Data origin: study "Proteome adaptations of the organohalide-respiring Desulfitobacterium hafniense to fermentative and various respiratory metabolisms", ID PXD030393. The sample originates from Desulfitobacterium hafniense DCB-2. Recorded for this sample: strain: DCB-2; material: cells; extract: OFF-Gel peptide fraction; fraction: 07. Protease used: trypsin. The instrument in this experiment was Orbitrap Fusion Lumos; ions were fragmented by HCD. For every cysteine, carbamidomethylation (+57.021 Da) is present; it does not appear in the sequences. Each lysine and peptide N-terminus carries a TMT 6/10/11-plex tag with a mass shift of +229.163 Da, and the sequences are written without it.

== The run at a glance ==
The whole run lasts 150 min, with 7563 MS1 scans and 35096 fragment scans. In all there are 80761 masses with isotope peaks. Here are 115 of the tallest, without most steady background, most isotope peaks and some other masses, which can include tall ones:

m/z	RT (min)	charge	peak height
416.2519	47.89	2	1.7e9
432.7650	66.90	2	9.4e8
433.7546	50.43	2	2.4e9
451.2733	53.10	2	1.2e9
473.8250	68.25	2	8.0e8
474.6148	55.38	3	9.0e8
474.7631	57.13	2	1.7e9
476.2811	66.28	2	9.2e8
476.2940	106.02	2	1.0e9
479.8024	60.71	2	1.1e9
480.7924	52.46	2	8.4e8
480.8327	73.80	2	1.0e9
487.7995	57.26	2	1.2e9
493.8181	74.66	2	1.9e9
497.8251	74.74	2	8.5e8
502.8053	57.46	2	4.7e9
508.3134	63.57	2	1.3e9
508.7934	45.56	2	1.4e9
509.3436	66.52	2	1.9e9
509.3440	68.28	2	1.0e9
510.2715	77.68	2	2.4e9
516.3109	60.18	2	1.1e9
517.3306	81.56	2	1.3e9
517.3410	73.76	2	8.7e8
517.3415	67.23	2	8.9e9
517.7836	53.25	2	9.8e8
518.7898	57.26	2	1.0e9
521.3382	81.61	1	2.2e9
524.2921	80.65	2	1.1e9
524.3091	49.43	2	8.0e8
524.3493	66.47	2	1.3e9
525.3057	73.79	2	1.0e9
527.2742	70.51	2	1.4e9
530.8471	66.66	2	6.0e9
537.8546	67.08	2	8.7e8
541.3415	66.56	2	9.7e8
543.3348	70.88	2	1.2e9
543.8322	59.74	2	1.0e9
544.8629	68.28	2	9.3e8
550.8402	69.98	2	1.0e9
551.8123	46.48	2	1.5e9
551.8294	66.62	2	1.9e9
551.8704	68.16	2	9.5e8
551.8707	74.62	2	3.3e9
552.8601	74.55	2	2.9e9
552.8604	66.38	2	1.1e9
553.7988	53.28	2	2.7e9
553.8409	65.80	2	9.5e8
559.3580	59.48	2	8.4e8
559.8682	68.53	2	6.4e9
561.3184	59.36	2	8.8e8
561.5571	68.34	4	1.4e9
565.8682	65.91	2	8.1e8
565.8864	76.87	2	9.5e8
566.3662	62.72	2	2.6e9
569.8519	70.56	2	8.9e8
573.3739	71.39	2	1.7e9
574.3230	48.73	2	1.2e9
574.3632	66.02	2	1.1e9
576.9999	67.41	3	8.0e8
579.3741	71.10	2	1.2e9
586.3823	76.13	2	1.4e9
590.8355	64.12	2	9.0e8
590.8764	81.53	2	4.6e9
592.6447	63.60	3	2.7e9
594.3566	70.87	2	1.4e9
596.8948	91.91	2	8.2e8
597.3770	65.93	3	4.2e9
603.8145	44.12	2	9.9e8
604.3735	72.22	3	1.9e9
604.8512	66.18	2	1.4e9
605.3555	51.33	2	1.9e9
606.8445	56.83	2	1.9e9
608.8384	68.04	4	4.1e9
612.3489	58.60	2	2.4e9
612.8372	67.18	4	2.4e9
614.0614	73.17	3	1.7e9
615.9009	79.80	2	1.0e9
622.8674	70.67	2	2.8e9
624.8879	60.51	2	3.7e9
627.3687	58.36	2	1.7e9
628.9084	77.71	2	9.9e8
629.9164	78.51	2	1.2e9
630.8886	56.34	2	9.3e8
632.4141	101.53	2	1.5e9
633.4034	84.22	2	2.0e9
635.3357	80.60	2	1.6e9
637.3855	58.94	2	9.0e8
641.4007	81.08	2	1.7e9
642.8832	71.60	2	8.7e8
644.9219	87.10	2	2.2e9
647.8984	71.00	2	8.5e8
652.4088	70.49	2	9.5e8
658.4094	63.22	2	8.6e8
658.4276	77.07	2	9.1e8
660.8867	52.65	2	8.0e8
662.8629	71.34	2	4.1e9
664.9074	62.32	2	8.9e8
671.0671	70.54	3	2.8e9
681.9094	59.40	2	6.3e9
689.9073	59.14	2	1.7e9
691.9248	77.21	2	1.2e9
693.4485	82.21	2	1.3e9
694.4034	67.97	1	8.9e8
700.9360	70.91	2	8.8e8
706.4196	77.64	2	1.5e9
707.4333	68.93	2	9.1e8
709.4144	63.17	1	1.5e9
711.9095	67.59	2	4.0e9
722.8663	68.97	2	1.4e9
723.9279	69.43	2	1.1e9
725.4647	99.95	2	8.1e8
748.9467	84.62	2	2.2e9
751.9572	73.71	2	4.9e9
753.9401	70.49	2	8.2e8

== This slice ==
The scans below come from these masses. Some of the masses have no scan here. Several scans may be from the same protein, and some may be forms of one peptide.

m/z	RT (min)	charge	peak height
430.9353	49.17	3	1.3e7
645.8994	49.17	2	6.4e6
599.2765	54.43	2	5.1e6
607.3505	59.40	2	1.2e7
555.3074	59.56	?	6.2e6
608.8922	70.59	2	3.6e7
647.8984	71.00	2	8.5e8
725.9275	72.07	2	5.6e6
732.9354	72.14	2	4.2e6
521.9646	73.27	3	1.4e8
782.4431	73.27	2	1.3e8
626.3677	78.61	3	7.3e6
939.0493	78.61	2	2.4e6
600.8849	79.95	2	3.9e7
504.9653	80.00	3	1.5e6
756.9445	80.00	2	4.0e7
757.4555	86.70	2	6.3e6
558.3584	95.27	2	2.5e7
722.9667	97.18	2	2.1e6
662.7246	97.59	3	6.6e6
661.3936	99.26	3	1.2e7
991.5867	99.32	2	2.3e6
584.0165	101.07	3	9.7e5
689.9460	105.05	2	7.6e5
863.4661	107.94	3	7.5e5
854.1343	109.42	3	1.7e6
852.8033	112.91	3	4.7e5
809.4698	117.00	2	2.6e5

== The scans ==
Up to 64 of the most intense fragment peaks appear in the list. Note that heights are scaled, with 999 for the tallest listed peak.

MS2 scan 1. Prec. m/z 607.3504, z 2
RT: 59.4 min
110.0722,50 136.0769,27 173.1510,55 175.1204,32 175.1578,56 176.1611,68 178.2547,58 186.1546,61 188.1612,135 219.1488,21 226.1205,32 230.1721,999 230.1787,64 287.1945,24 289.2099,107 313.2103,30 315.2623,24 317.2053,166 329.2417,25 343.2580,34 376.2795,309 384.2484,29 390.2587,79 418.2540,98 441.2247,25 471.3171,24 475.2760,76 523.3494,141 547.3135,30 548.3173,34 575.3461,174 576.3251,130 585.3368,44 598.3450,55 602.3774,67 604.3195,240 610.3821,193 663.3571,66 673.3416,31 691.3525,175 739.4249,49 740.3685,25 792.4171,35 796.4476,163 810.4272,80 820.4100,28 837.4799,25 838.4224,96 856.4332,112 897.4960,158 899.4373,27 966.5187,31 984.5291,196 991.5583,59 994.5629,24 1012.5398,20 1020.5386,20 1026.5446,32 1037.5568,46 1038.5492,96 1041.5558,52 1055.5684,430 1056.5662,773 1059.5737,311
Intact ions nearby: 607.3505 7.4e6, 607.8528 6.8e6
What each peak is:
cleaved tag 230.1721
a1 289.2099
b1 317.2053
y1 376.2795
a2 390.2587
b2 418.2540
b3 475.2760
y2 523.3494
a4 576.3251
prec-H2O²⁺ 598.3450
b4 604.3195
y3 610.3821
a5 663.3571
b5-H2O 673.3416
b5 691.3525
y4 739.4249
y5 796.4476
a6 810.4272
b6-H2O 820.4100
b6 838.4224
y6 897.4960
Sequence: STGESFK
Certainty: firm, 99%

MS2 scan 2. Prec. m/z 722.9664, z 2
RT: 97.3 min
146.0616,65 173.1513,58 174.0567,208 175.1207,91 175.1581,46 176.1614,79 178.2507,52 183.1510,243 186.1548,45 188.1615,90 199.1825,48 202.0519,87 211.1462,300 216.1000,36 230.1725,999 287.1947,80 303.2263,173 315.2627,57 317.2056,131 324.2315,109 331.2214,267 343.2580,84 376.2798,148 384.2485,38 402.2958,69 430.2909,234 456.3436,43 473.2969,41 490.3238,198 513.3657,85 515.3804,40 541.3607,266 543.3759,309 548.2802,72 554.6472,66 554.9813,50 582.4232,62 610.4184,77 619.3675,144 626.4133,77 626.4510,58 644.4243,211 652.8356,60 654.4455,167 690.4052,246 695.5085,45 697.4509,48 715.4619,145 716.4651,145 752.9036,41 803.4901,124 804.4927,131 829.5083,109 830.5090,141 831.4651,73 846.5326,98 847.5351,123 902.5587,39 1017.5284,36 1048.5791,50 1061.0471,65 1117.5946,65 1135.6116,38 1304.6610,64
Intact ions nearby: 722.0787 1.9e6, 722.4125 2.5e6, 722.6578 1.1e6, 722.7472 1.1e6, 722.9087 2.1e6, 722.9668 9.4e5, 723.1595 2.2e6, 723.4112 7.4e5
What each peak is:
cleaved tag 230.1725
a1 315.2627
b1 343.2580
y1 376.2798
b2 456.3436
y2-NH3 473.2969
y2 490.3238
a3 515.3804
b3 543.3759
y4 690.4052
y6 902.5587
Sequence: IISIVEANK
Certainty: good, 95%

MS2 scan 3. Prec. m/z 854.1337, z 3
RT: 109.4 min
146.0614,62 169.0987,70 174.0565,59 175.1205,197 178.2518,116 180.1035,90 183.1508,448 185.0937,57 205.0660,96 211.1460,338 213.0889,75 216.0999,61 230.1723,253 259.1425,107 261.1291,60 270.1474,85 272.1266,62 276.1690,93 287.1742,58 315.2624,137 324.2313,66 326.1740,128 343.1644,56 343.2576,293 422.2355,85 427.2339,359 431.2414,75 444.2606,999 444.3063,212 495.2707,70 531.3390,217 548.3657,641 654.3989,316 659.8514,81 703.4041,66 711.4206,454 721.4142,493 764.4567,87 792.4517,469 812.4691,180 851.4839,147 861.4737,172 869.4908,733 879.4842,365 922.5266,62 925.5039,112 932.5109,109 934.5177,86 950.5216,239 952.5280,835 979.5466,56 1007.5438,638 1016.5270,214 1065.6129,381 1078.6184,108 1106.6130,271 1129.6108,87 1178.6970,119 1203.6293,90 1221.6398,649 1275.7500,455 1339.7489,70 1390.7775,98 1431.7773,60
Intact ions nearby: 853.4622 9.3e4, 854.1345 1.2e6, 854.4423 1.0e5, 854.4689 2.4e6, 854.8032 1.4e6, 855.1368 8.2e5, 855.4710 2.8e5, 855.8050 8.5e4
What each peak is:
int PA 169.0987
y1 175.1205
int PL-CO 183.1508
int DP-CO 185.0937
int M[Oxidation]G 205.0660
int PL 211.1460
int DP 213.0889
int SAG 216.0999
cleaved tag 230.1723
y2-NH3 259.1425
int IM[Oxidation] 261.1291
int PAT 270.1474
int GVD 272.1266
y2 276.1690
a1 315.2624
int PLI 324.2313
int DPL 326.1740
int AGVD 343.1644
b1 343.2576
y4-NH3 427.2339
y4 444.2606
b2 444.3063
b3 531.3390
y6 654.3989
b4-H2O 703.4041
y7 711.4206
b4 721.4142
a5 764.4567
b5 792.4517
y8 812.4691
y9-H2O 851.4839
b6-H2O 861.4737
y9 869.4908
b6 879.4842
a7 922.5266
b7-H2O 932.5109
b7 950.5216
y10-CH4SO 952.5280
a8 979.5466
b8 1007.5438
y10 1016.5270
y11-CH4SO 1065.6129
a9 1078.6184
b9 1106.6130
y11 1129.6108
y12-CH4SO 1178.6970
b10-H2O 1203.6293
b10 1221.6398
y13-CH4SO 1275.7500
y13 1339.7489
y14-CH4SO 1390.7775
b12 1431.7773
Sequence: ITSW[Trp->Kynurenin]ASAGVDPLIM[Oxidation]GTGPIPATR
Certainty: good, 90%

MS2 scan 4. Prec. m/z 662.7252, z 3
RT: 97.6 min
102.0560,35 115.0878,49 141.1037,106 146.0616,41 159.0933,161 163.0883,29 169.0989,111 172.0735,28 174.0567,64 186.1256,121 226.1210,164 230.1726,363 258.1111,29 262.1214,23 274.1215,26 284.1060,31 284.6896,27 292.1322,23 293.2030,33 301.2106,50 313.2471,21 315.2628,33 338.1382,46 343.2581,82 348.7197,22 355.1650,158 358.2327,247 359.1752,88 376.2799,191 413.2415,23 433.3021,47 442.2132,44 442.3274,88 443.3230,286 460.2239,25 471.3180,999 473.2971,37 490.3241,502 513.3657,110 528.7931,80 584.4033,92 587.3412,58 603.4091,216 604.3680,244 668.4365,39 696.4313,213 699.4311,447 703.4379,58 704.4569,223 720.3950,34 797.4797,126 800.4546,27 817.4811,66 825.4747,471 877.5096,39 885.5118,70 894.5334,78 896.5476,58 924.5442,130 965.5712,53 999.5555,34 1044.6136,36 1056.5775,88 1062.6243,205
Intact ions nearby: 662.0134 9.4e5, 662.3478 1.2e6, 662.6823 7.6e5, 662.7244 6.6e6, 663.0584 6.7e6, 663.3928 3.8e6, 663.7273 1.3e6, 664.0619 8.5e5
What each peak is:
imm E 102.0560
int PA-CO 141.1037
imm W 159.0933
int PA 169.0989
int PQ 226.1210
cleaved tag 230.1726
int QE 258.1111
int AW[Trp->Kynurenin] 262.1214
int W[Trp->Kynurenin]T-H2O 274.1215
int W[Trp->Kynurenin]T 292.1322
b1 301.2106
int PQE 355.1650
b2 358.2327
int PAW[Trp->Kynurenin] 359.1752
y1 376.2799
a3 443.3230
int PAW[Trp->Kynurenin]T 460.2239
b3 471.3180
y2-NH3 473.2971
y2 490.3241
y3 603.4091
a5 668.4365
b5 696.4313
y4 704.4569
a6 797.4797
b6 825.4747
y5-NH3 877.5096
y5 894.5334
a7 896.5476
b7 924.5442
y6 965.5712
y7-H2O 1044.6136
y7 1062.6243
Sequence: AGIPQEVPAW[Trp->Kynurenin]TLNK
Certainty: good, 90%

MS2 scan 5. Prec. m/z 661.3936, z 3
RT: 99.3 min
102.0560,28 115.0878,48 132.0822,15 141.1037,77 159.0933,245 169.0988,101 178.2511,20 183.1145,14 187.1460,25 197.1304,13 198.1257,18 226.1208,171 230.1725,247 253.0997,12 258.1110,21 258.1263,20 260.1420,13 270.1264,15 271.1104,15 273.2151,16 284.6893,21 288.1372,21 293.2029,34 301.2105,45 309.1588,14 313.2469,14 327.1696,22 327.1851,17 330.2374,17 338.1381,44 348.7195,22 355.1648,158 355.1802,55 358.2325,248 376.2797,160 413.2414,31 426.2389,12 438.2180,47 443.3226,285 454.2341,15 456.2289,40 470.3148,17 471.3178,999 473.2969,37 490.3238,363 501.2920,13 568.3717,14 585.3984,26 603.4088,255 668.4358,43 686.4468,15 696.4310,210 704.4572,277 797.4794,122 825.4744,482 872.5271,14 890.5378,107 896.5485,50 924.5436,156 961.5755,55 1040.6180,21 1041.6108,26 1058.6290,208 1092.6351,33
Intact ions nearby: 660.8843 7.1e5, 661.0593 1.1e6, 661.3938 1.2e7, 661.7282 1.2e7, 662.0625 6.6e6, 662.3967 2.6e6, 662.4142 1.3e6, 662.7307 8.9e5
Compared with scan 4, this peptide measures about 3.99 Da lighter. Recurring here: scan 4's b3, b5, b6, b7, y1, y2, y3 and y4. Moved by the same mass: that scan's y5 to 890.5378, y6 to 961.5755, y7 to 1058.6290.
What each peak is:
imm E 102.0560
int PA-CO 141.1037
imm W 159.0933
int PA 169.0988
int VP 197.1304
int PQ-CO 198.1257
int PQ 226.1208
cleaved tag 230.1725
int QE 258.1110
int AW 258.1263
int WT-CO 260.1420
int WT-H2O 270.1264
a1 273.2151
int WT 288.1372
b1 301.2105
a2 330.2374
int PQE 355.1648
int PAW 355.1802
b2 358.2325
y1 376.2797
a3 443.3226
int PQEV 454.2341
int PAWT 456.2289
b3 471.3178
y2-NH3 473.2969
y2 490.3238
b4 568.3717
y3-H2O 585.3984
y3 603.4088
a5 668.4358
y4-H2O 686.4468
b5 696.4310
y4 704.4572
a6 797.4794
b6 825.4744
y5-H2O 872.5271
y5 890.5378
a7 896.5485
b7 924.5436
y6 961.5755
y7-H2O 1040.6180
y7-NH3 1041.6108
y7 1058.6290
b9 1092.6351
Sequence: AGIPQEVPAWTLNK
Certainty: firm, 99%

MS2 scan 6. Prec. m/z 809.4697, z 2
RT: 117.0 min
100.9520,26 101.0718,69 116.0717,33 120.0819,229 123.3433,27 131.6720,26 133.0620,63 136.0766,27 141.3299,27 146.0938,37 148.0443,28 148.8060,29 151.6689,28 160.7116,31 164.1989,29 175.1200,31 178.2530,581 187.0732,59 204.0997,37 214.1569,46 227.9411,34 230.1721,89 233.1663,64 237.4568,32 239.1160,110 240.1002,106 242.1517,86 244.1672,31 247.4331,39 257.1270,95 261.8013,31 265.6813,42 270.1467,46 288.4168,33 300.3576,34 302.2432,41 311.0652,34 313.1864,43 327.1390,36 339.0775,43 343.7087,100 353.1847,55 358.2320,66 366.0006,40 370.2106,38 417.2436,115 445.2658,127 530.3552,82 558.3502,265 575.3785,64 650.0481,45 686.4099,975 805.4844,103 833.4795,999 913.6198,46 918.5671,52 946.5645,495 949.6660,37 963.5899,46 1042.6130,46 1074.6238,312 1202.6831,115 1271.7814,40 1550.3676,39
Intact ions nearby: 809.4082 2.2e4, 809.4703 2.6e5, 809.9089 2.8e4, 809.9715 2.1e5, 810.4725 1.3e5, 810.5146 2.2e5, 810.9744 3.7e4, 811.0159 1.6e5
What each peak is:
imm Q 101.0718
imm F 120.0819
y1 133.0620
y2-NH3 187.0732
y2 204.0997
int IQ-CO 214.1569
cleaved tag 230.1721
int IQ 242.1517
int QQ 257.1270
b1 358.2320
int IQQ 370.2106
b2 445.2658
a3 530.3552
b3 558.3502
b4 686.4099
a5 805.4844
b5 833.4795
a6 918.5671
b6 946.5645
b7 1074.6238
b8 1202.6831
Sequence: QSIQFIQQLVAN
Certainty: firm, 99%

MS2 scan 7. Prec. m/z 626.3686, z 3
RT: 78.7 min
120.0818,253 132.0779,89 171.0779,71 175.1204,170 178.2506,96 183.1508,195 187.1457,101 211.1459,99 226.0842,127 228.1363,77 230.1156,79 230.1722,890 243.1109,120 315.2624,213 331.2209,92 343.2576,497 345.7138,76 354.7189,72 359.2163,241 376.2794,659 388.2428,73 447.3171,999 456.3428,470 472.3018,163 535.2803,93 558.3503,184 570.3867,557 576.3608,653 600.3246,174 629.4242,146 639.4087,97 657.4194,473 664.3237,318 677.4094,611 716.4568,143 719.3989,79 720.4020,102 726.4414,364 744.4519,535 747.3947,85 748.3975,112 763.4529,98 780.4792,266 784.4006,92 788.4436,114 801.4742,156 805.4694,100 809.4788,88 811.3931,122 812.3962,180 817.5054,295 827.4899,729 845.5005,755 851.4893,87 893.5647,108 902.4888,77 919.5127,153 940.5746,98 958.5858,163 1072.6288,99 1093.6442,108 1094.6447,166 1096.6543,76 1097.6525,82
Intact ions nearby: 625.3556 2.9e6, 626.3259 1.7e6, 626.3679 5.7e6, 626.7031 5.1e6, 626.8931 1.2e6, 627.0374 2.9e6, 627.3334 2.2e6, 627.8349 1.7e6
What each peak is:
int LN 228.1363
int QT 230.1156
cleaved tag 230.1722
int NQ 243.1109
a1 315.2624
b1 343.2576
y1 376.2794
y2 447.3171
b2 456.3428
y3-H2O 558.3503
b3 570.3867
y3 576.3608
a4 629.4242
b4-H2O 639.4087
b4 657.4194
y4 677.4094
a5 716.4568
b5-H2O 726.4414
b5 744.4519
y5-NH3 788.4436
y5 805.4694
a6 817.5054
b6-H2O 827.4899
b6 845.5005
y6-NH3 902.4888
y6 919.5127
b7-H2O 940.5746
b7 958.5858
b8 1072.6288
Sequence: ILNSSTINQTEAK
Certainty: firm, 99%

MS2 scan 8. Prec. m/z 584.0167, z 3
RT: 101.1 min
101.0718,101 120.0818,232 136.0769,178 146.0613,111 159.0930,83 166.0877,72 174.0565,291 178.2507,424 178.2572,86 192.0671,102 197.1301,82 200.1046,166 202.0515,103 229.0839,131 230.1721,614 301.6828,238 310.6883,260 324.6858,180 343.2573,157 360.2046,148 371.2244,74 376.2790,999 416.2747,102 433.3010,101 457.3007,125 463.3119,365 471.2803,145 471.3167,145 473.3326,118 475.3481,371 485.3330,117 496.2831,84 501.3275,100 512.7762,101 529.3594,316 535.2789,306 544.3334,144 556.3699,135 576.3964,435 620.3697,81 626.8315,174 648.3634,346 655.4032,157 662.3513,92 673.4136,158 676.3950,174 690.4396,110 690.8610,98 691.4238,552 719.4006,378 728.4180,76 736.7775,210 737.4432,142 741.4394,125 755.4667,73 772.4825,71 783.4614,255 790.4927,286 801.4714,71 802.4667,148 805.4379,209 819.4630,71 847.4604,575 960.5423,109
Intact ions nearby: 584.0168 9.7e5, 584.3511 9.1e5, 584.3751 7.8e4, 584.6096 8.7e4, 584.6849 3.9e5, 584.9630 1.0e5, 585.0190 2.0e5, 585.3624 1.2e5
What each peak is:
imm Q 101.0718
cleaved tag 230.1721
y1 376.2790
b3-CH4SO 471.2803
y2 475.3481
b3 535.2789
y3 576.3964
a4 620.3697
b4 648.3634
b5-CH4SO 655.4032
y4-H2O 673.4136
y4 691.4238
b5 719.4006
y5-H2O 772.4825
b6-CH4SO 783.4614
y5 790.4927
a6 819.4630
b6 847.4604
b7 960.5423
Sequence: GM[Oxidation]TIAQLVDTVK
Certainty: firm, 99%

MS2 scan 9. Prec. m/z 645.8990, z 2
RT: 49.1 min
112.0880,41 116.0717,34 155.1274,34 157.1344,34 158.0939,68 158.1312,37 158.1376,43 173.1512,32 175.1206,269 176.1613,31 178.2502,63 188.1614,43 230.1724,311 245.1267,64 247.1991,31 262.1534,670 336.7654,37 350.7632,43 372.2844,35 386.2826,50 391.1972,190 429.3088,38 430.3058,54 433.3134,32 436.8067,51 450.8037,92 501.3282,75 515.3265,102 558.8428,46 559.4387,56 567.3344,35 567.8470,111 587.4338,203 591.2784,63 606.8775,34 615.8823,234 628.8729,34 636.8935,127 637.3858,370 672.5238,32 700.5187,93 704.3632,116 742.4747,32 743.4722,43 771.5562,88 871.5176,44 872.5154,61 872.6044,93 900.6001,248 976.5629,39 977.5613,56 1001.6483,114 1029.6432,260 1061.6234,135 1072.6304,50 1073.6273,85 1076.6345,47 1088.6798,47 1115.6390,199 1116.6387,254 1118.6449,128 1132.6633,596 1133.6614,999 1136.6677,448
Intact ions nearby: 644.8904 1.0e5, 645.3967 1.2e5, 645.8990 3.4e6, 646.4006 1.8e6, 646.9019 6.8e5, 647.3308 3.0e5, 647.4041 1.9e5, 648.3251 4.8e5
What each peak is:
imm R-NH3 112.0880
y1-NH3 158.0939
y1 175.1206
cleaved tag 230.1724
y2-NH3 245.1267
y2 262.1534
y3 391.1972
b4²⁺ 450.8037
b5²⁺ 515.3265
b6²⁺ 558.8428
a1 559.4387
b1 587.4338
y5 591.2784
prec-H2O²⁺ 636.8935
prec-NH3²⁺ 637.3858
a2 672.5238
b2 700.5187
y6 704.3632
b3 771.5562
a4 872.6044
b4 900.6001
a5 1001.6483
b5 1029.6432
Sequence: KLAEESR
Certainty: firm, 99%

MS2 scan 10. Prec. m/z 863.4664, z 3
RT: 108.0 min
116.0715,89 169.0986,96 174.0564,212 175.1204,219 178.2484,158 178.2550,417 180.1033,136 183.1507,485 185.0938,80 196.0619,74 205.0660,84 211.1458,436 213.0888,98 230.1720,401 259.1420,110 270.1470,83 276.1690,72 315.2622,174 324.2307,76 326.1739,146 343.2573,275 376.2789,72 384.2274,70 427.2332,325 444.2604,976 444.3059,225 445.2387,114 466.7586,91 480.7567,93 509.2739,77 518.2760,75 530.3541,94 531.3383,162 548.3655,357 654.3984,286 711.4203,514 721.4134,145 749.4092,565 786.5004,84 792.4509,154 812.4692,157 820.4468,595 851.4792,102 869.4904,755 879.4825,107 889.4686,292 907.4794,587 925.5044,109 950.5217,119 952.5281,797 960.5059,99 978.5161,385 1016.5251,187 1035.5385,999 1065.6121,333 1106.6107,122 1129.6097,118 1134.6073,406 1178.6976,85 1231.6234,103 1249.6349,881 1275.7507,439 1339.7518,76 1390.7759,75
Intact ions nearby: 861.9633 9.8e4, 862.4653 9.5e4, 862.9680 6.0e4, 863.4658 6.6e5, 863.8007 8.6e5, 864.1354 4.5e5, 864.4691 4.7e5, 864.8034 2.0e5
Against scan 3, this peptide measures about 28.00 Da heavier. Recurring here: that scan's y4, y6, y7, y8, y9, y10, y11 and y13. Moved by the same mass: that scan's b4 to 749.4092, b5 to 820.4468, b6 to 907.4794, b7 to 978.5161, b8 to 1035.5385.
What each peak is:
int PA 169.0986
y1 175.1204
int PL-CO 183.1507
int DP-CO 185.0938
int M[Oxidation]G 205.0660
int PL 211.1458
int DP 213.0888
cleaved tag 230.1720
y2-NH3 259.1420
int PAT 270.1470
y2 276.1690
a1 315.2622
int PLI 324.2307
int DPL 326.1739
b1 343.2573
y4-NH3 427.2332
y4 444.2604
b2 444.3059
b3 531.3383
y6 654.3984
y7 711.4203
a4 721.4134
b4 749.4092
a5 792.4509
y8 812.4692
b5 820.4468
y9-H2O 851.4792
y9 869.4904
a6 879.4825
b6-H2O 889.4686
b6 907.4794
a7 950.5217
y10-CH4SO 952.5281
b7-H2O 960.5059
b7 978.5161
y10 1016.5251
b8 1035.5385
y11-CH4SO 1065.6121
a9 1106.6107
y11 1129.6097
b9 1134.6073
y12-CH4SO 1178.6976
b10-H2O 1231.6234
b10 1249.6349
y13-CH4SO 1275.7507
y13 1339.7518
y14-CH4SO 1390.7759
Sequence: ITSW[Dioxidation]ASAGVDPLIM[Oxidation]GTGPIPATR
Certainty: good, 90%

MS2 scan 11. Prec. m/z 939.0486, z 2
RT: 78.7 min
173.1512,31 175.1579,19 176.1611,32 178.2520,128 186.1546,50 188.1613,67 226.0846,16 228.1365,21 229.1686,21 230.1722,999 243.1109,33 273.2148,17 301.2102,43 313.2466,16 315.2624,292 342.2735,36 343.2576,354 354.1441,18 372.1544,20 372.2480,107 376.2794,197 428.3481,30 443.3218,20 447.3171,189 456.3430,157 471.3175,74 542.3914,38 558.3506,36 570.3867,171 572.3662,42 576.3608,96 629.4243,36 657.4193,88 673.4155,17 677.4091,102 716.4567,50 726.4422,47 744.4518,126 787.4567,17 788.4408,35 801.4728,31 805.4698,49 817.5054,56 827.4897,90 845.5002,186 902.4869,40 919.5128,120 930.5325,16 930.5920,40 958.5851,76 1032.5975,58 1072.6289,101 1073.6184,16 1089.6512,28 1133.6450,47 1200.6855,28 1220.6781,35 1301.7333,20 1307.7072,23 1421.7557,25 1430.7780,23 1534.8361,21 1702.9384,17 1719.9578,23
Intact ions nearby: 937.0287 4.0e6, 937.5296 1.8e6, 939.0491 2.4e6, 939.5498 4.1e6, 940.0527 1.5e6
The same neutral mass as scan 7, at another charge and at about the same time. Shared peaks include scan 7's b7, b8, y1, y2, y3, y4, y5 and y6.
What each peak is:
int LN 228.1365
cleaved tag 230.1722
int NQ 243.1109
a1 315.2624
b1 343.2576
y1 376.2794
a2 428.3481
y2 447.3171
b2 456.3430
a3 542.3914
y3-H2O 558.3506
b3 570.3867
y3 576.3608
a4 629.4243
b4 657.4193
y4 677.4091
a5 716.4567
b5-H2O 726.4422
b5 744.4518
y5-H2O 787.4567
y5-NH3 788.4408
y5 805.4698
a6 817.5054
b6-H2O 827.4897
b6 845.5002
y6-NH3 902.4869
y6 919.5128
prec-NH3²⁺ 930.5325
a7 930.5920
b7 958.5851
y7 1032.5975
b8 1072.6289
y8 1133.6450
b9 1200.6855
y9 1220.6781
b10 1301.7333
y10 1307.7072
y11 1421.7557
b11 1430.7780
y12 1534.8361
Sequence: ILNSSTINQTEAK
Certainty: firm, 99%

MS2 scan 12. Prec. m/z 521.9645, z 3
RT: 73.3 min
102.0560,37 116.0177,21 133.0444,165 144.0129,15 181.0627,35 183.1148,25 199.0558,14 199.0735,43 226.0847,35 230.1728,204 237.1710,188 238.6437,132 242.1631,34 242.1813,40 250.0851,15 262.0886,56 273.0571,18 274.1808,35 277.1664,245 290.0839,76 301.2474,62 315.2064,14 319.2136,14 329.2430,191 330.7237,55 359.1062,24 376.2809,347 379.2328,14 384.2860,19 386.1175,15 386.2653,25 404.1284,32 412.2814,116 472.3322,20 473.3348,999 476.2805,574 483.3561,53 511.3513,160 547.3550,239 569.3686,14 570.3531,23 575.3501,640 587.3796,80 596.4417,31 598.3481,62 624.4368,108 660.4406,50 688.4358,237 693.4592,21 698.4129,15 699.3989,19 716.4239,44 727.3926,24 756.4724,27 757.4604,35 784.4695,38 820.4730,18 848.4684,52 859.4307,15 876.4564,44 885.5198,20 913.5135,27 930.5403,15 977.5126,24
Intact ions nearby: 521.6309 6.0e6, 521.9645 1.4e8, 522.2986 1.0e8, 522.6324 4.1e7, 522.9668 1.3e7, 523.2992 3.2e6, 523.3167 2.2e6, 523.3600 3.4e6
What each peak is:
imm E 102.0560
imm C(cam) 133.0444
cleaved tag 230.1728
y2²⁺ 237.1710
int CE-CO 262.0886
int CE 290.0839
a1 301.2474
b1 329.2430
y1 376.2809
int CEN-H2O 386.1175
int CEN 404.1284
b2-CH4SO 412.2814
y2 473.3348
b2 476.2805
b3-CH4SO 511.3513
a3 547.3550
y3-H2O 569.3686
y3-NH3 570.3531
b3 575.3501
y3 587.3796
b4-CH4SO 624.4368
a4 660.4406
b4 688.4358
y4-H2O 698.4129
y4-NH3 699.3989
y4 716.4239
b5-CH4SO 784.4695
a5 820.4730
b5 848.4684
y5-NH3 859.4307
y5 876.4564
b6-CH4SO 913.5135
b6 977.5126
Sequence: VM[Oxidation]VICENPK
Certainty: firm, 99%

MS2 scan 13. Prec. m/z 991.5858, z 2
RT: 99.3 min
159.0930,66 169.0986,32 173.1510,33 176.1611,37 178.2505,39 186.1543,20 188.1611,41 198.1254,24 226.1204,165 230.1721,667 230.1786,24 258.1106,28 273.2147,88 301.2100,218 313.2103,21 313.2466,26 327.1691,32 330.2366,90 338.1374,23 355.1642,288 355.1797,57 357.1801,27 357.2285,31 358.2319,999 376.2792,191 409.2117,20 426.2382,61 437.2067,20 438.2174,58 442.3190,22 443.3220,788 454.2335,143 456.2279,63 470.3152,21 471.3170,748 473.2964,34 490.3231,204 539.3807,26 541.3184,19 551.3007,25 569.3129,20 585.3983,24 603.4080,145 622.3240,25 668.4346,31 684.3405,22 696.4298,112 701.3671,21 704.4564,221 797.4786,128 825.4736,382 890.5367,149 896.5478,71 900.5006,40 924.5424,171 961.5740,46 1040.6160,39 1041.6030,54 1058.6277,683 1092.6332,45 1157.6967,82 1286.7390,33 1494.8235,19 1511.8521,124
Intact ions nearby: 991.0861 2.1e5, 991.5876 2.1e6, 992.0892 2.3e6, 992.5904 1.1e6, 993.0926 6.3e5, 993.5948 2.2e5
Same neutral mass as scan 5, at another charge and at about the same time. Recurring here: scan 5's b9, y1, y2, y3, y4, y5, y6 and y7.
What each peak is:
imm W 159.0930
int PA 169.0986
int PQ-CO 198.1254
int PQ 226.1204
cleaved tag 230.1721
int QE 258.1106
a1 273.2147
b1 301.2100
a2 330.2366
int PQE 355.1642
int PAW 355.1797
int QEV 357.1801
b2 358.2319
y1 376.2792
a3 443.3220
int PQEV 454.2335
int PAWT 456.2279
b3 471.3170
y2-NH3 473.2964
y2 490.3231
int PAWTL 569.3129
y3-H2O 585.3983
y3 603.4080
int PQEVPA 622.3240
a5 668.4346
b5 696.4298
y4 704.4564
a6 797.4786
b6 825.4736
y5 890.5367
a7 896.5478
b7 924.5424
y6 961.5740
y7-H2O 1040.6160
y7-NH3 1041.6030
y7 1058.6277
b9 1092.6332
y8 1157.6967
y9 1286.7390
y11-NH3 1494.8235
y11 1511.8521
Sequence: AGIPQEVPAWTLNK
Certainty: firm, 99%

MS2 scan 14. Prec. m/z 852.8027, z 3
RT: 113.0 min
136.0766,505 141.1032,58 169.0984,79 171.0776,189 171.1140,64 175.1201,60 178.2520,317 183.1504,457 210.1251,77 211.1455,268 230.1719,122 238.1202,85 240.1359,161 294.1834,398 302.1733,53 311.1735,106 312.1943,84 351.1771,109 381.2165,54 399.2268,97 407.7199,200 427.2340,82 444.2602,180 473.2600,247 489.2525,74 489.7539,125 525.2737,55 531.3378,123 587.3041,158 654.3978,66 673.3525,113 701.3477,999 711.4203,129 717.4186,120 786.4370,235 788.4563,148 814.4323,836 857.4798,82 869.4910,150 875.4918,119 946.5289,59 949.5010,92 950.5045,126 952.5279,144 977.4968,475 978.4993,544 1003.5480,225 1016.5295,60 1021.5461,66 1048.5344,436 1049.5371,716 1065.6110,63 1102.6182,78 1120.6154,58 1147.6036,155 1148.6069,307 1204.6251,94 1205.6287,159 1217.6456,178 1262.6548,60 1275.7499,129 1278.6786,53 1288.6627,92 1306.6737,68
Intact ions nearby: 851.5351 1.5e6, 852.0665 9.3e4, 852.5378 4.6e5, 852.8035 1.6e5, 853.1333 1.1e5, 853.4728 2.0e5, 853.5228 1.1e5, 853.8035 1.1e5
Relative to scan 3, this peptide measures about 3.99 Da lighter. Recurring here: scan 3's b3, y1, y4, y6, y7, y9 and y10. Shifted by that mass: that scan's b4 to 717.4186, b5 to 788.4563, b6 to 875.4918, b7 to 946.5289, b8 to 1003.5480.
What each peak is:
y1 175.1201
cleaved tag 230.1719
y4-NH3 427.2340
y4 444.2602
b3 531.3378
y6 654.3978
y7 711.4203
b4 717.4186
b5 788.4563
b6-H2O 857.4798
y9 869.4910
b6 875.4918
b7 946.5289
y10-CH4SO 952.5279
b8 1003.5480
y10 1016.5295
y21-NH3²⁺ 1048.5344
y11-CH4SO 1065.6110
b9 1102.6182
b10 1217.6456
y13-CH4SO 1275.7499
Sequence: ITSWASAGVDPLIM[Oxidation]GTGPIPATR
Certainty: firm, 99%

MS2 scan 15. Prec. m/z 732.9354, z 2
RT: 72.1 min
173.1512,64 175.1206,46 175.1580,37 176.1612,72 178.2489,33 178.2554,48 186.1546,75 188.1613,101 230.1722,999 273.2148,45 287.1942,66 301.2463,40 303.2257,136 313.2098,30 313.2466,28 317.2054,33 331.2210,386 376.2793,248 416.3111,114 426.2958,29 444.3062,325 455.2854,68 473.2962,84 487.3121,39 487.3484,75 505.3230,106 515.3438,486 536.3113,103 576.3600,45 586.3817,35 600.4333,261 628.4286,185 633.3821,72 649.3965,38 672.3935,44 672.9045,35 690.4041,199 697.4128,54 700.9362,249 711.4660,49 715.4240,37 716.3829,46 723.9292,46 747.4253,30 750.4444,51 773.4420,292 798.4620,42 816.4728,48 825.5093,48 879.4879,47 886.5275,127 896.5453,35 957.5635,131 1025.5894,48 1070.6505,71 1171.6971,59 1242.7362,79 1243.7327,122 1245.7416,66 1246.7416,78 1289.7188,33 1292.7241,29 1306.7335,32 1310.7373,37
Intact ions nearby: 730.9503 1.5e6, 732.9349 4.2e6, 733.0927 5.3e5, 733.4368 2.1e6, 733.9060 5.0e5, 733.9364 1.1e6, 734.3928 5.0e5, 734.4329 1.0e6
What each peak is:
cleaved tag 230.1722
a1 303.2257
b1 331.2210
y1 376.2793
a2 416.3111
b2-H2O 426.2958
b2 444.3062
y2-H2O 487.3121
a3 487.3484
y2 505.3230
b3 515.3438
y3 576.3600
a4 600.4333
b4 628.4286
y4 633.3821
y5-H2O 672.3935
y5 690.4041
prec-CH4SO²⁺ 700.9362
b5-CH4SO 711.4660
prec-H2O²⁺ 723.9292
y6-CH4SO 773.4420
b7-CH4SO 825.5093
y7-CH4SO 886.5275
b8-CH4SO 896.5453
y8-CH4SO 957.5635
b9-CH4SO 1025.5894
y9-CH4SO 1070.6505
Sequence: TLAIM[Oxidation]GGAEK
Certainty: firm, 99%

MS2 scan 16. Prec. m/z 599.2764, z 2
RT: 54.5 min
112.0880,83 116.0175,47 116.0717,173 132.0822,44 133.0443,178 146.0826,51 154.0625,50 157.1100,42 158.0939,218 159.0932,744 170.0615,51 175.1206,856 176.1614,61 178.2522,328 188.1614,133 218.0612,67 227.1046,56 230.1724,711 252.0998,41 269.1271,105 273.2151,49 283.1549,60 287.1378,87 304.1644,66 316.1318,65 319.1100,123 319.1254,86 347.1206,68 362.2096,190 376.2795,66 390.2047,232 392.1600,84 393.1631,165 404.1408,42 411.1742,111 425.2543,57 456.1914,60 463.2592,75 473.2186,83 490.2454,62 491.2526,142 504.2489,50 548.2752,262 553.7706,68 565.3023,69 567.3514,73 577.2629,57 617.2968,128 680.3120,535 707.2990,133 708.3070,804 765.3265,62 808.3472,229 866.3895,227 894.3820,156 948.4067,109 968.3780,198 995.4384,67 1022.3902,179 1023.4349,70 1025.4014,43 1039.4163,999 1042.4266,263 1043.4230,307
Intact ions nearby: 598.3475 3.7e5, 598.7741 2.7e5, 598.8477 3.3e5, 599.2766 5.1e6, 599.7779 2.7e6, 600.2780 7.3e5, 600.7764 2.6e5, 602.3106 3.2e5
What each peak is:
imm R-NH3 112.0880
imm C(cam) 133.0443
y1-H2O 157.1100
y1-NH3 158.0939
imm W 159.0932
y1 175.1206
cleaved tag 230.1724
y2-NH3 287.1378
y2 304.1644
int TGC 319.1100
a1 362.2096
b1 390.2047
int GCW 404.1408
a2 463.2592
y3-NH3 473.2186
y3 490.2454
b2 491.2526
b3 548.2752
a4 680.3120
y5 707.2990
b4 708.3070
y6 808.3472
a5 866.3895
b5 894.3820
a6 995.4384
b6 1023.4349
Sequence: CTGCWER
Certainty: firm, 99%

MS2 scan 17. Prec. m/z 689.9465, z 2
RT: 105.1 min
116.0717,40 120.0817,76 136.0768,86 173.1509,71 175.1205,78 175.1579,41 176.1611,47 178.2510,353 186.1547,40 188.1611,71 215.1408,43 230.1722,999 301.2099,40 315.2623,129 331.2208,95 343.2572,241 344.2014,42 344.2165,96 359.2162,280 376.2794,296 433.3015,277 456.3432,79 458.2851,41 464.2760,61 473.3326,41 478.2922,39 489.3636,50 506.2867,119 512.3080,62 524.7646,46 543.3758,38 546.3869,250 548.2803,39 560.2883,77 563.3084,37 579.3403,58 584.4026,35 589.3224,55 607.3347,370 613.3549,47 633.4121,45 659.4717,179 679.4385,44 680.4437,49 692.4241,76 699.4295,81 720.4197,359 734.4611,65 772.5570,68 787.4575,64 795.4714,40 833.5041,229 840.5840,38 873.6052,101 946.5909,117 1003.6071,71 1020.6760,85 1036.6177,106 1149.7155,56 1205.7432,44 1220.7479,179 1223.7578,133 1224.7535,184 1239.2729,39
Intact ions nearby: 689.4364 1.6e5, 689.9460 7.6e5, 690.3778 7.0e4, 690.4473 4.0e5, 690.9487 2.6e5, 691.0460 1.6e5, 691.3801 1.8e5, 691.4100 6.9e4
What each peak is:
imm F 120.0817
int TI 215.1408
cleaved tag 230.1722
a1 331.2208
b1 359.2162
y1 376.2794
y2 433.3015
a2 478.2922
b2 506.2867
y3 546.3869
a3 579.3403
b3-H2O 589.3224
b3 607.3347
y4 659.4717
a4 692.4241
b4 720.4197
y5 772.5570
b5 833.5041
y6 873.6052
b6 946.5909
b7 1003.6071
y7 1020.6760
Sequence: EFTIILGK
Certainty: firm, 99%

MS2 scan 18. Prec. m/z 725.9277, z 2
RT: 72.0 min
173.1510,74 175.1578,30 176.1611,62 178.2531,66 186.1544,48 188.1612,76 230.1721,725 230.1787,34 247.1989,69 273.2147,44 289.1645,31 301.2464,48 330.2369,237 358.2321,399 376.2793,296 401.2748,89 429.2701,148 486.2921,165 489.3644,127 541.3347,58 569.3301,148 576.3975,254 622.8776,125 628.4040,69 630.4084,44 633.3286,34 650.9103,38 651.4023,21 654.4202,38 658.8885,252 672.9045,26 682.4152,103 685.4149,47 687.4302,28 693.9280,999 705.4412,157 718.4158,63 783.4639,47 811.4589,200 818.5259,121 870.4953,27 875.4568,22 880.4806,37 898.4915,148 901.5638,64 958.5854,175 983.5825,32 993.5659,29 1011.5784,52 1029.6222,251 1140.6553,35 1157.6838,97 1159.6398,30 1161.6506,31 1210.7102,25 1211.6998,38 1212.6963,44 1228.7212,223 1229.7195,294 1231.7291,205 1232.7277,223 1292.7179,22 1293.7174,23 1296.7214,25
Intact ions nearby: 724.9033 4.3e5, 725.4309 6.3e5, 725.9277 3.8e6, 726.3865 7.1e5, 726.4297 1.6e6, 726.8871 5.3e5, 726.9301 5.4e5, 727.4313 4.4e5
What each peak is:
cleaved tag 230.1721
a1 330.2369
b1 358.2321
y1 376.2793
a2 401.2748
b2 429.2701
b3 486.2921
y2 489.3644
b4-CH4SO 569.3301
y3 576.3975
b4 633.3286
b5-CH4SO 682.4152
y4-H2O 687.4302
prec-CH4SO²⁺ 693.9280
y4 705.4412
b6-CH4SO 811.4589
y5 818.5259
b6 875.4568
b7-CH4SO 898.4915
y6-CH4SO 901.5638
y7-CH4SO 958.5854
b8-CH4SO 1011.5784
y8-CH4SO 1029.6222
Sequence: QAGM[Oxidation]LESLK
Certainty: firm, 99%

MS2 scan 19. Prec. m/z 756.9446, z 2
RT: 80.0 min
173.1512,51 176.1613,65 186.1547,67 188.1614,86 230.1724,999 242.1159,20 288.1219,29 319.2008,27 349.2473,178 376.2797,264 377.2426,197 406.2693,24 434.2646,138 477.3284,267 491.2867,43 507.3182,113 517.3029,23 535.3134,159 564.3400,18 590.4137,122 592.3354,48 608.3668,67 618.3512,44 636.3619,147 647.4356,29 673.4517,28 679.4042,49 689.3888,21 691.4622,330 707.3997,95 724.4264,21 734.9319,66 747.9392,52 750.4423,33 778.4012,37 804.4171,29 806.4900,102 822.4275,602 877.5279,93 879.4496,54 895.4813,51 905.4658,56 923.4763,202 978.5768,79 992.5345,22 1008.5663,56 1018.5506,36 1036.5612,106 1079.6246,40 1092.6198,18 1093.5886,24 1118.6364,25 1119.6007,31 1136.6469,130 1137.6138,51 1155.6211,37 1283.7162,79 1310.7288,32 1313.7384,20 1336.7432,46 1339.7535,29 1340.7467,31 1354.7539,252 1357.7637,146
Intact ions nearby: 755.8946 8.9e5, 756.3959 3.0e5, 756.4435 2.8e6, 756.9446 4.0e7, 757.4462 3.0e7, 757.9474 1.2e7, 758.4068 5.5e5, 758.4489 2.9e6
What each peak is:
cleaved tag 230.1724
int TAD 288.1219
a1 349.2473
y1 376.2797
b1 377.2426
a2 406.2693
b2 434.2646
y2 477.3284
a3 507.3182
b3-H2O 517.3029
b3 535.3134
y3 590.4137
a4 608.3668
b4-H2O 618.3512
b4 636.3619
y4-H2O 673.4517
a5 679.4042
b5-H2O 689.3888
y4 691.4622
b5 707.3997
prec-H2O²⁺ 747.9392
b6-H2O 804.4171
y5 806.4900
b6 822.4275
y6 877.5279
a7 895.4813
b7-H2O 905.4658
b7 923.4763
y7 978.5768
a8 1008.5663
b8-H2O 1018.5506
b8 1036.5612
y8 1079.6246
y9-H2O 1118.6364
b9-H2O 1119.6007
y9 1136.6469
b9 1137.6138
Sequence: FGTTADTLTK
Certainty: firm, 99%

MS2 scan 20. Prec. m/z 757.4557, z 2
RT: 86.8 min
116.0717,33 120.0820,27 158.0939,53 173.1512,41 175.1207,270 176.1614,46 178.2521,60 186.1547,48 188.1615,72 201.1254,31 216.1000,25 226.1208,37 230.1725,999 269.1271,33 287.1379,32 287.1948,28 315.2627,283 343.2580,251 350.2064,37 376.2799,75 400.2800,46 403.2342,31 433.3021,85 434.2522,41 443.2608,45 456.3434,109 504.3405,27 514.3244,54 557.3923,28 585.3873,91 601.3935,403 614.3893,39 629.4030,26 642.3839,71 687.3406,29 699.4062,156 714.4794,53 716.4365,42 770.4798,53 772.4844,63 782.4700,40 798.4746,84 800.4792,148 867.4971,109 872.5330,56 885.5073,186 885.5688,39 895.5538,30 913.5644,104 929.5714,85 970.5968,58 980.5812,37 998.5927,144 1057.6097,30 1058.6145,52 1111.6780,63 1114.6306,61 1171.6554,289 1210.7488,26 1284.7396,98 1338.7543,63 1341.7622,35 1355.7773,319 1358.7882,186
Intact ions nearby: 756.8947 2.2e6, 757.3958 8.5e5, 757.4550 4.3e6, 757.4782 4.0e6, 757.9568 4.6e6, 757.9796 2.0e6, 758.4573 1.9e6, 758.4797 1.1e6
What each peak is:
y1-NH3 158.0939
y1 175.1207
cleaved tag 230.1725
y2-NH3 287.1379
a1 315.2627
b1 343.2580
y6-NH3²⁺ 350.2064
b2 400.2800
y3 403.2342
b4 514.3244
a5 614.3893
y5 629.4030
b5 642.3839
b6 699.4062
y6 716.4365
a7 770.4798
b7 798.4746
b8-H2O 867.4971
y8 872.5330
b8 885.5073
a9 970.5968
b9-H2O 980.5812
b9 998.5927
y10 1057.6097
b10 1111.6780
y11 1114.6306
y12 1171.6554
b11 1210.7488
Sequence: IGGGQGVSLIVER
Certainty: firm, 99%

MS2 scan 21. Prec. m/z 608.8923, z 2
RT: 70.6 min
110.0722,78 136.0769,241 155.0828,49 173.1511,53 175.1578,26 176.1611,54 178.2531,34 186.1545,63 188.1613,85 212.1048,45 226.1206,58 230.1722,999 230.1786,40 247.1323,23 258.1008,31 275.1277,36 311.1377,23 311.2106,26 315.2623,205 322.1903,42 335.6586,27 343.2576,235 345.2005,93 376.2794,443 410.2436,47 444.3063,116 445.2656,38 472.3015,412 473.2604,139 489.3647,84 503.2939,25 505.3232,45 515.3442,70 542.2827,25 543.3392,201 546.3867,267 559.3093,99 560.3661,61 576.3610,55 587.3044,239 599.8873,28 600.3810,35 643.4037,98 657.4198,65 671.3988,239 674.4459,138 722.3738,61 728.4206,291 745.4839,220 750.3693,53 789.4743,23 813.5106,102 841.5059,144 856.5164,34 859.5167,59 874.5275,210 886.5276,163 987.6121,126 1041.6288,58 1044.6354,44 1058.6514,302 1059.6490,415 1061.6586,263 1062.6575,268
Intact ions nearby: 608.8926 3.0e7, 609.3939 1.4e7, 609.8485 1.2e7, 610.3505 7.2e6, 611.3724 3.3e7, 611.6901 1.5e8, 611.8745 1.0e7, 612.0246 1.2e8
What each peak is:
cleaved tag 230.1722
a1 315.2623
b1 343.2576
y1 376.2794
a2 444.3063
b2 472.3015
y2 489.3647
a3 515.3442
b3 543.3392
y3 546.3867
prec-H2O²⁺ 599.8873
prec-NH3²⁺ 600.3810
a4 643.4037
y4-NH3 657.4198
b4 671.3988
y4 674.4459
b5 728.4206
y5 745.4839
a6 813.5106
b6 841.5059
y6-H2O 856.5164
y6 874.5275
Sequence: LEAQGIK
Certainty: firm, 99%

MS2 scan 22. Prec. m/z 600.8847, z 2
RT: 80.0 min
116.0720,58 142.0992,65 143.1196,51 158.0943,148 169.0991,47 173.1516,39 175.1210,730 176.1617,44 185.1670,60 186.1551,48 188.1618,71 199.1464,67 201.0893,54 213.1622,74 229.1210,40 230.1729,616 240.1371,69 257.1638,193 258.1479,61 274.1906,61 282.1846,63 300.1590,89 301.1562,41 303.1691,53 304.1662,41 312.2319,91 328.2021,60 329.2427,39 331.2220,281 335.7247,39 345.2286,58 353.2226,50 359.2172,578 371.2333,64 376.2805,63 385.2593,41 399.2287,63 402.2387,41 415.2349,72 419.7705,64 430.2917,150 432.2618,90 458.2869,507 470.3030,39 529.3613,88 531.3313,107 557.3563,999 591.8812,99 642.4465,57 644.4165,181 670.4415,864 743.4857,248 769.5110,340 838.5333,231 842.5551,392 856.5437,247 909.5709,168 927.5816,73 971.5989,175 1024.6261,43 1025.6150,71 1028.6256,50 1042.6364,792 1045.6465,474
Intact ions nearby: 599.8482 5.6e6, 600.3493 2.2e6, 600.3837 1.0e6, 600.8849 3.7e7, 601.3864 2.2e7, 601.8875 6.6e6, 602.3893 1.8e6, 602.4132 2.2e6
What each peak is:
y1-NH3 158.0943
y1 175.1210
int VI-CO 185.1670
int VV 199.1464
int VI 213.1622
cleaved tag 230.1729
int VSA-H2O 240.1371
y2-NH3 257.1638
int VSA 258.1479
y2 274.1906
int VVI 312.2319
y3-NH3 328.2021
a1 331.2220
y3 345.2286
b1 359.2172
int IVSA 371.2333
y4-NH3 415.2349
a2 430.2917
y4 432.2618
b2 458.2869
a3 529.3613
y5 531.3313
b3 557.3563
prec-H2O²⁺ 591.8812
a4 642.4465
y6 644.4165
b4 670.4415
y7 743.4857
b5 769.5110
b6-H2O 838.5333
y8 842.5551
b6 856.5437
b7-H2O 909.5709
b7 927.5816
Sequence: EVVIVSAVR
Certainty: firm, 99%

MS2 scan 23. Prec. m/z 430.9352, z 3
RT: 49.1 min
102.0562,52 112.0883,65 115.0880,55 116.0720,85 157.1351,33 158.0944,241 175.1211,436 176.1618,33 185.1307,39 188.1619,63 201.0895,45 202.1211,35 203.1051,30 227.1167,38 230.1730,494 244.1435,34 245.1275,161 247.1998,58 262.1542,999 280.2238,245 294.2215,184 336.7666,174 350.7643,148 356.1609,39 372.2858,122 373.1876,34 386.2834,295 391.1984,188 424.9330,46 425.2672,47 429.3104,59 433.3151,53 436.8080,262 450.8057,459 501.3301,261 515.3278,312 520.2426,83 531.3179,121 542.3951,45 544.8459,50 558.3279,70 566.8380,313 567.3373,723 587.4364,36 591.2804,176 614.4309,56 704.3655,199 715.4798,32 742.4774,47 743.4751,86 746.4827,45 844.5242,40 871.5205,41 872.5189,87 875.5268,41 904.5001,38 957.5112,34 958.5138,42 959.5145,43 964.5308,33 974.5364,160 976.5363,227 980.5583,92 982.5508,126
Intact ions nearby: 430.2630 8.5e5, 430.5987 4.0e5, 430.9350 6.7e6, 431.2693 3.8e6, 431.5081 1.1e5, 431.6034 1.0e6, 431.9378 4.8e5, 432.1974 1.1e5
The same neutral mass as scan 9, at another charge and at about the same time. Recurring here: that scan's b1, b4²⁺, b5²⁺, y1, y2, y3, y5 and y6.
What each peak is:
imm E 102.0562
imm R-NH3 112.0883
int LA-CO 157.1351
y1-NH3 158.0944
y1 175.1211
int LA 185.1307
int AE 201.0895
cleaved tag 230.1730
y2-H2O 244.1435
y2-NH3 245.1275
y2 262.1542
b1²⁺ 294.2215
b2²⁺ 350.7643
y3-H2O 373.1876
b3²⁺ 386.2834
y3 391.1984
prec-H2O³⁺ 424.9330
prec-H2O³⁺ M+1 425.2672
b4²⁺ 450.8057
b5²⁺ 515.3278
y4 520.2426
b1 587.4364
y5 591.2804
y6 704.3655
Sequence: KLAEESR
Certainty: firm, 99%

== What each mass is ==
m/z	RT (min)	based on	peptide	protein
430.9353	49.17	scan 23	KLAEESR	Methyl-accepting chemotaxis sensory transducer (B8G098)
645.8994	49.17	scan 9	KLAEESR	Methyl-accepting chemotaxis sensory transducer (B8G098)
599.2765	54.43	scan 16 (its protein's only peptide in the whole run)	CTGCWER	4Fe-4S ferredoxin iron-sulfur binding domain protein (B8FUK5) (rests on one peptide)
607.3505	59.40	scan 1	STGESFK	Methyl-accepting chemotaxis sensory transducer (B8G098)
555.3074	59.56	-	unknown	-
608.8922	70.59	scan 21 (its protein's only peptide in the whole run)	LEAQGIK	Aspartate racemase (B8G1A4) (rests on one peptide)
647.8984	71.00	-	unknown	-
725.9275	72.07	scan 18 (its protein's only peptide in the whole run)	QAGM[Oxidation]LESLK	DUF2232 domain-containing protein (B8G0J0) (rests on one peptide)
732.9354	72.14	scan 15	TLAIM[Oxidation]GGAEK	Beta-lactamase domain protein (B8FPY0)
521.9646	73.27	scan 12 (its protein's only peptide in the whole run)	VM[Oxidation]VICENPK	rpmJ (rests on one peptide)
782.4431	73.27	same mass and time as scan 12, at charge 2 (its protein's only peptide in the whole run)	VM[Oxidation]VICENPK	rpmJ (rests on one peptide)
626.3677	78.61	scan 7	ILNSSTINQTEAK	Methyl-accepting chemotaxis sensory transducer (B8FZV8)
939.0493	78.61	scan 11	ILNSSTINQTEAK	Methyl-accepting chemotaxis sensory transducer (B8FZV8)
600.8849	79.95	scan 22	EVVIVSAVR	Acetyl-CoA acetyltransferase (B8FXG1)
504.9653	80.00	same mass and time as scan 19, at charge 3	FGTTADTLTK	Acetyl-CoA acetyltransferase (B8FXG1)
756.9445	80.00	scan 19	FGTTADTLTK	Acetyl-CoA acetyltransferase (B8FXG1)
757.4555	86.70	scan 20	IGGGQGVSLIVER	Acetyl-CoA acetyltransferase (B8FXG1)
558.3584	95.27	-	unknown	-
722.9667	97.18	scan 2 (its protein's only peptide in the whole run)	IISIVEANK	Transcriptional regulator, CdaR (B8FRW9) (rests on one peptide)
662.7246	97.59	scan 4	AGIPQEVPAW[Trp->Kynurenin]TLNK	Acetyl-CoA acetyltransferase (B8FXG1)
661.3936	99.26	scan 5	AGIPQEVPAWTLNK	Acetyl-CoA acetyltransferase (B8FXG1)
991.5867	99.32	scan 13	AGIPQEVPAWTLNK	Acetyl-CoA acetyltransferase (B8FXG1)
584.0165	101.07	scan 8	GM[Oxidation]TIAQLVDTVK	Beta-lactamase domain protein (B8FPY0)
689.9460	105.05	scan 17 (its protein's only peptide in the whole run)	EFTIILGK	Type I phosphodiesterase/nucleotide pyrophosphatase (B8FV45) (rests on one peptide)
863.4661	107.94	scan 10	ITSW[Dioxidation]ASAGVDPLIM[Oxidation]GTGPIPATR	Acetyl-CoA acetyltransferase (B8FXG1)
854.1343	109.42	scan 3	ITSW[Trp->Kynurenin]ASAGVDPLIM[Oxidation]GTGPIPATR	Acetyl-CoA acetyltransferase (B8FXG1)
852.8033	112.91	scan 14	ITSWASAGVDPLIM[Oxidation]GTGPIPATR	Acetyl-CoA acetyltransferase (B8FXG1)
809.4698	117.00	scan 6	QSIQFIQQLVAN	Methyl-accepting chemotaxis sensory transducer (B8FZV8)

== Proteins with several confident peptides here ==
- Scans 1, 9 and 23: 2 peptides of Methyl-accepting chemotaxis sensory transducer (Dhaf_3136, B8G098). These scans cover residues 538-544 and 584-590 of its 678 residues.
- Scans 3, 4, 5, 10, 13, 14, 19, 20 and 22: 5 peptides of Acetyl-CoA acetyltransferase (Dhaf_2857, B8FXG1). These scans cover residues 3-11, 73-86, 222-231, 276-298 and 380-392 of its 392 residues.
- Scans 6, 7 and 11: 2 peptides of Methyl-accepting chemotaxis sensory transducer (Dhaf_1122, B8FZV8). These scans cover residues 319-330 and 359-371 of its 396 residues.
- Scans 8 and 15: 2 peptides of Beta-lactamase domain protein (Dhaf_1748, B8FPY0). These scans cover residues 282-293 and 345-354 of its 441 residues.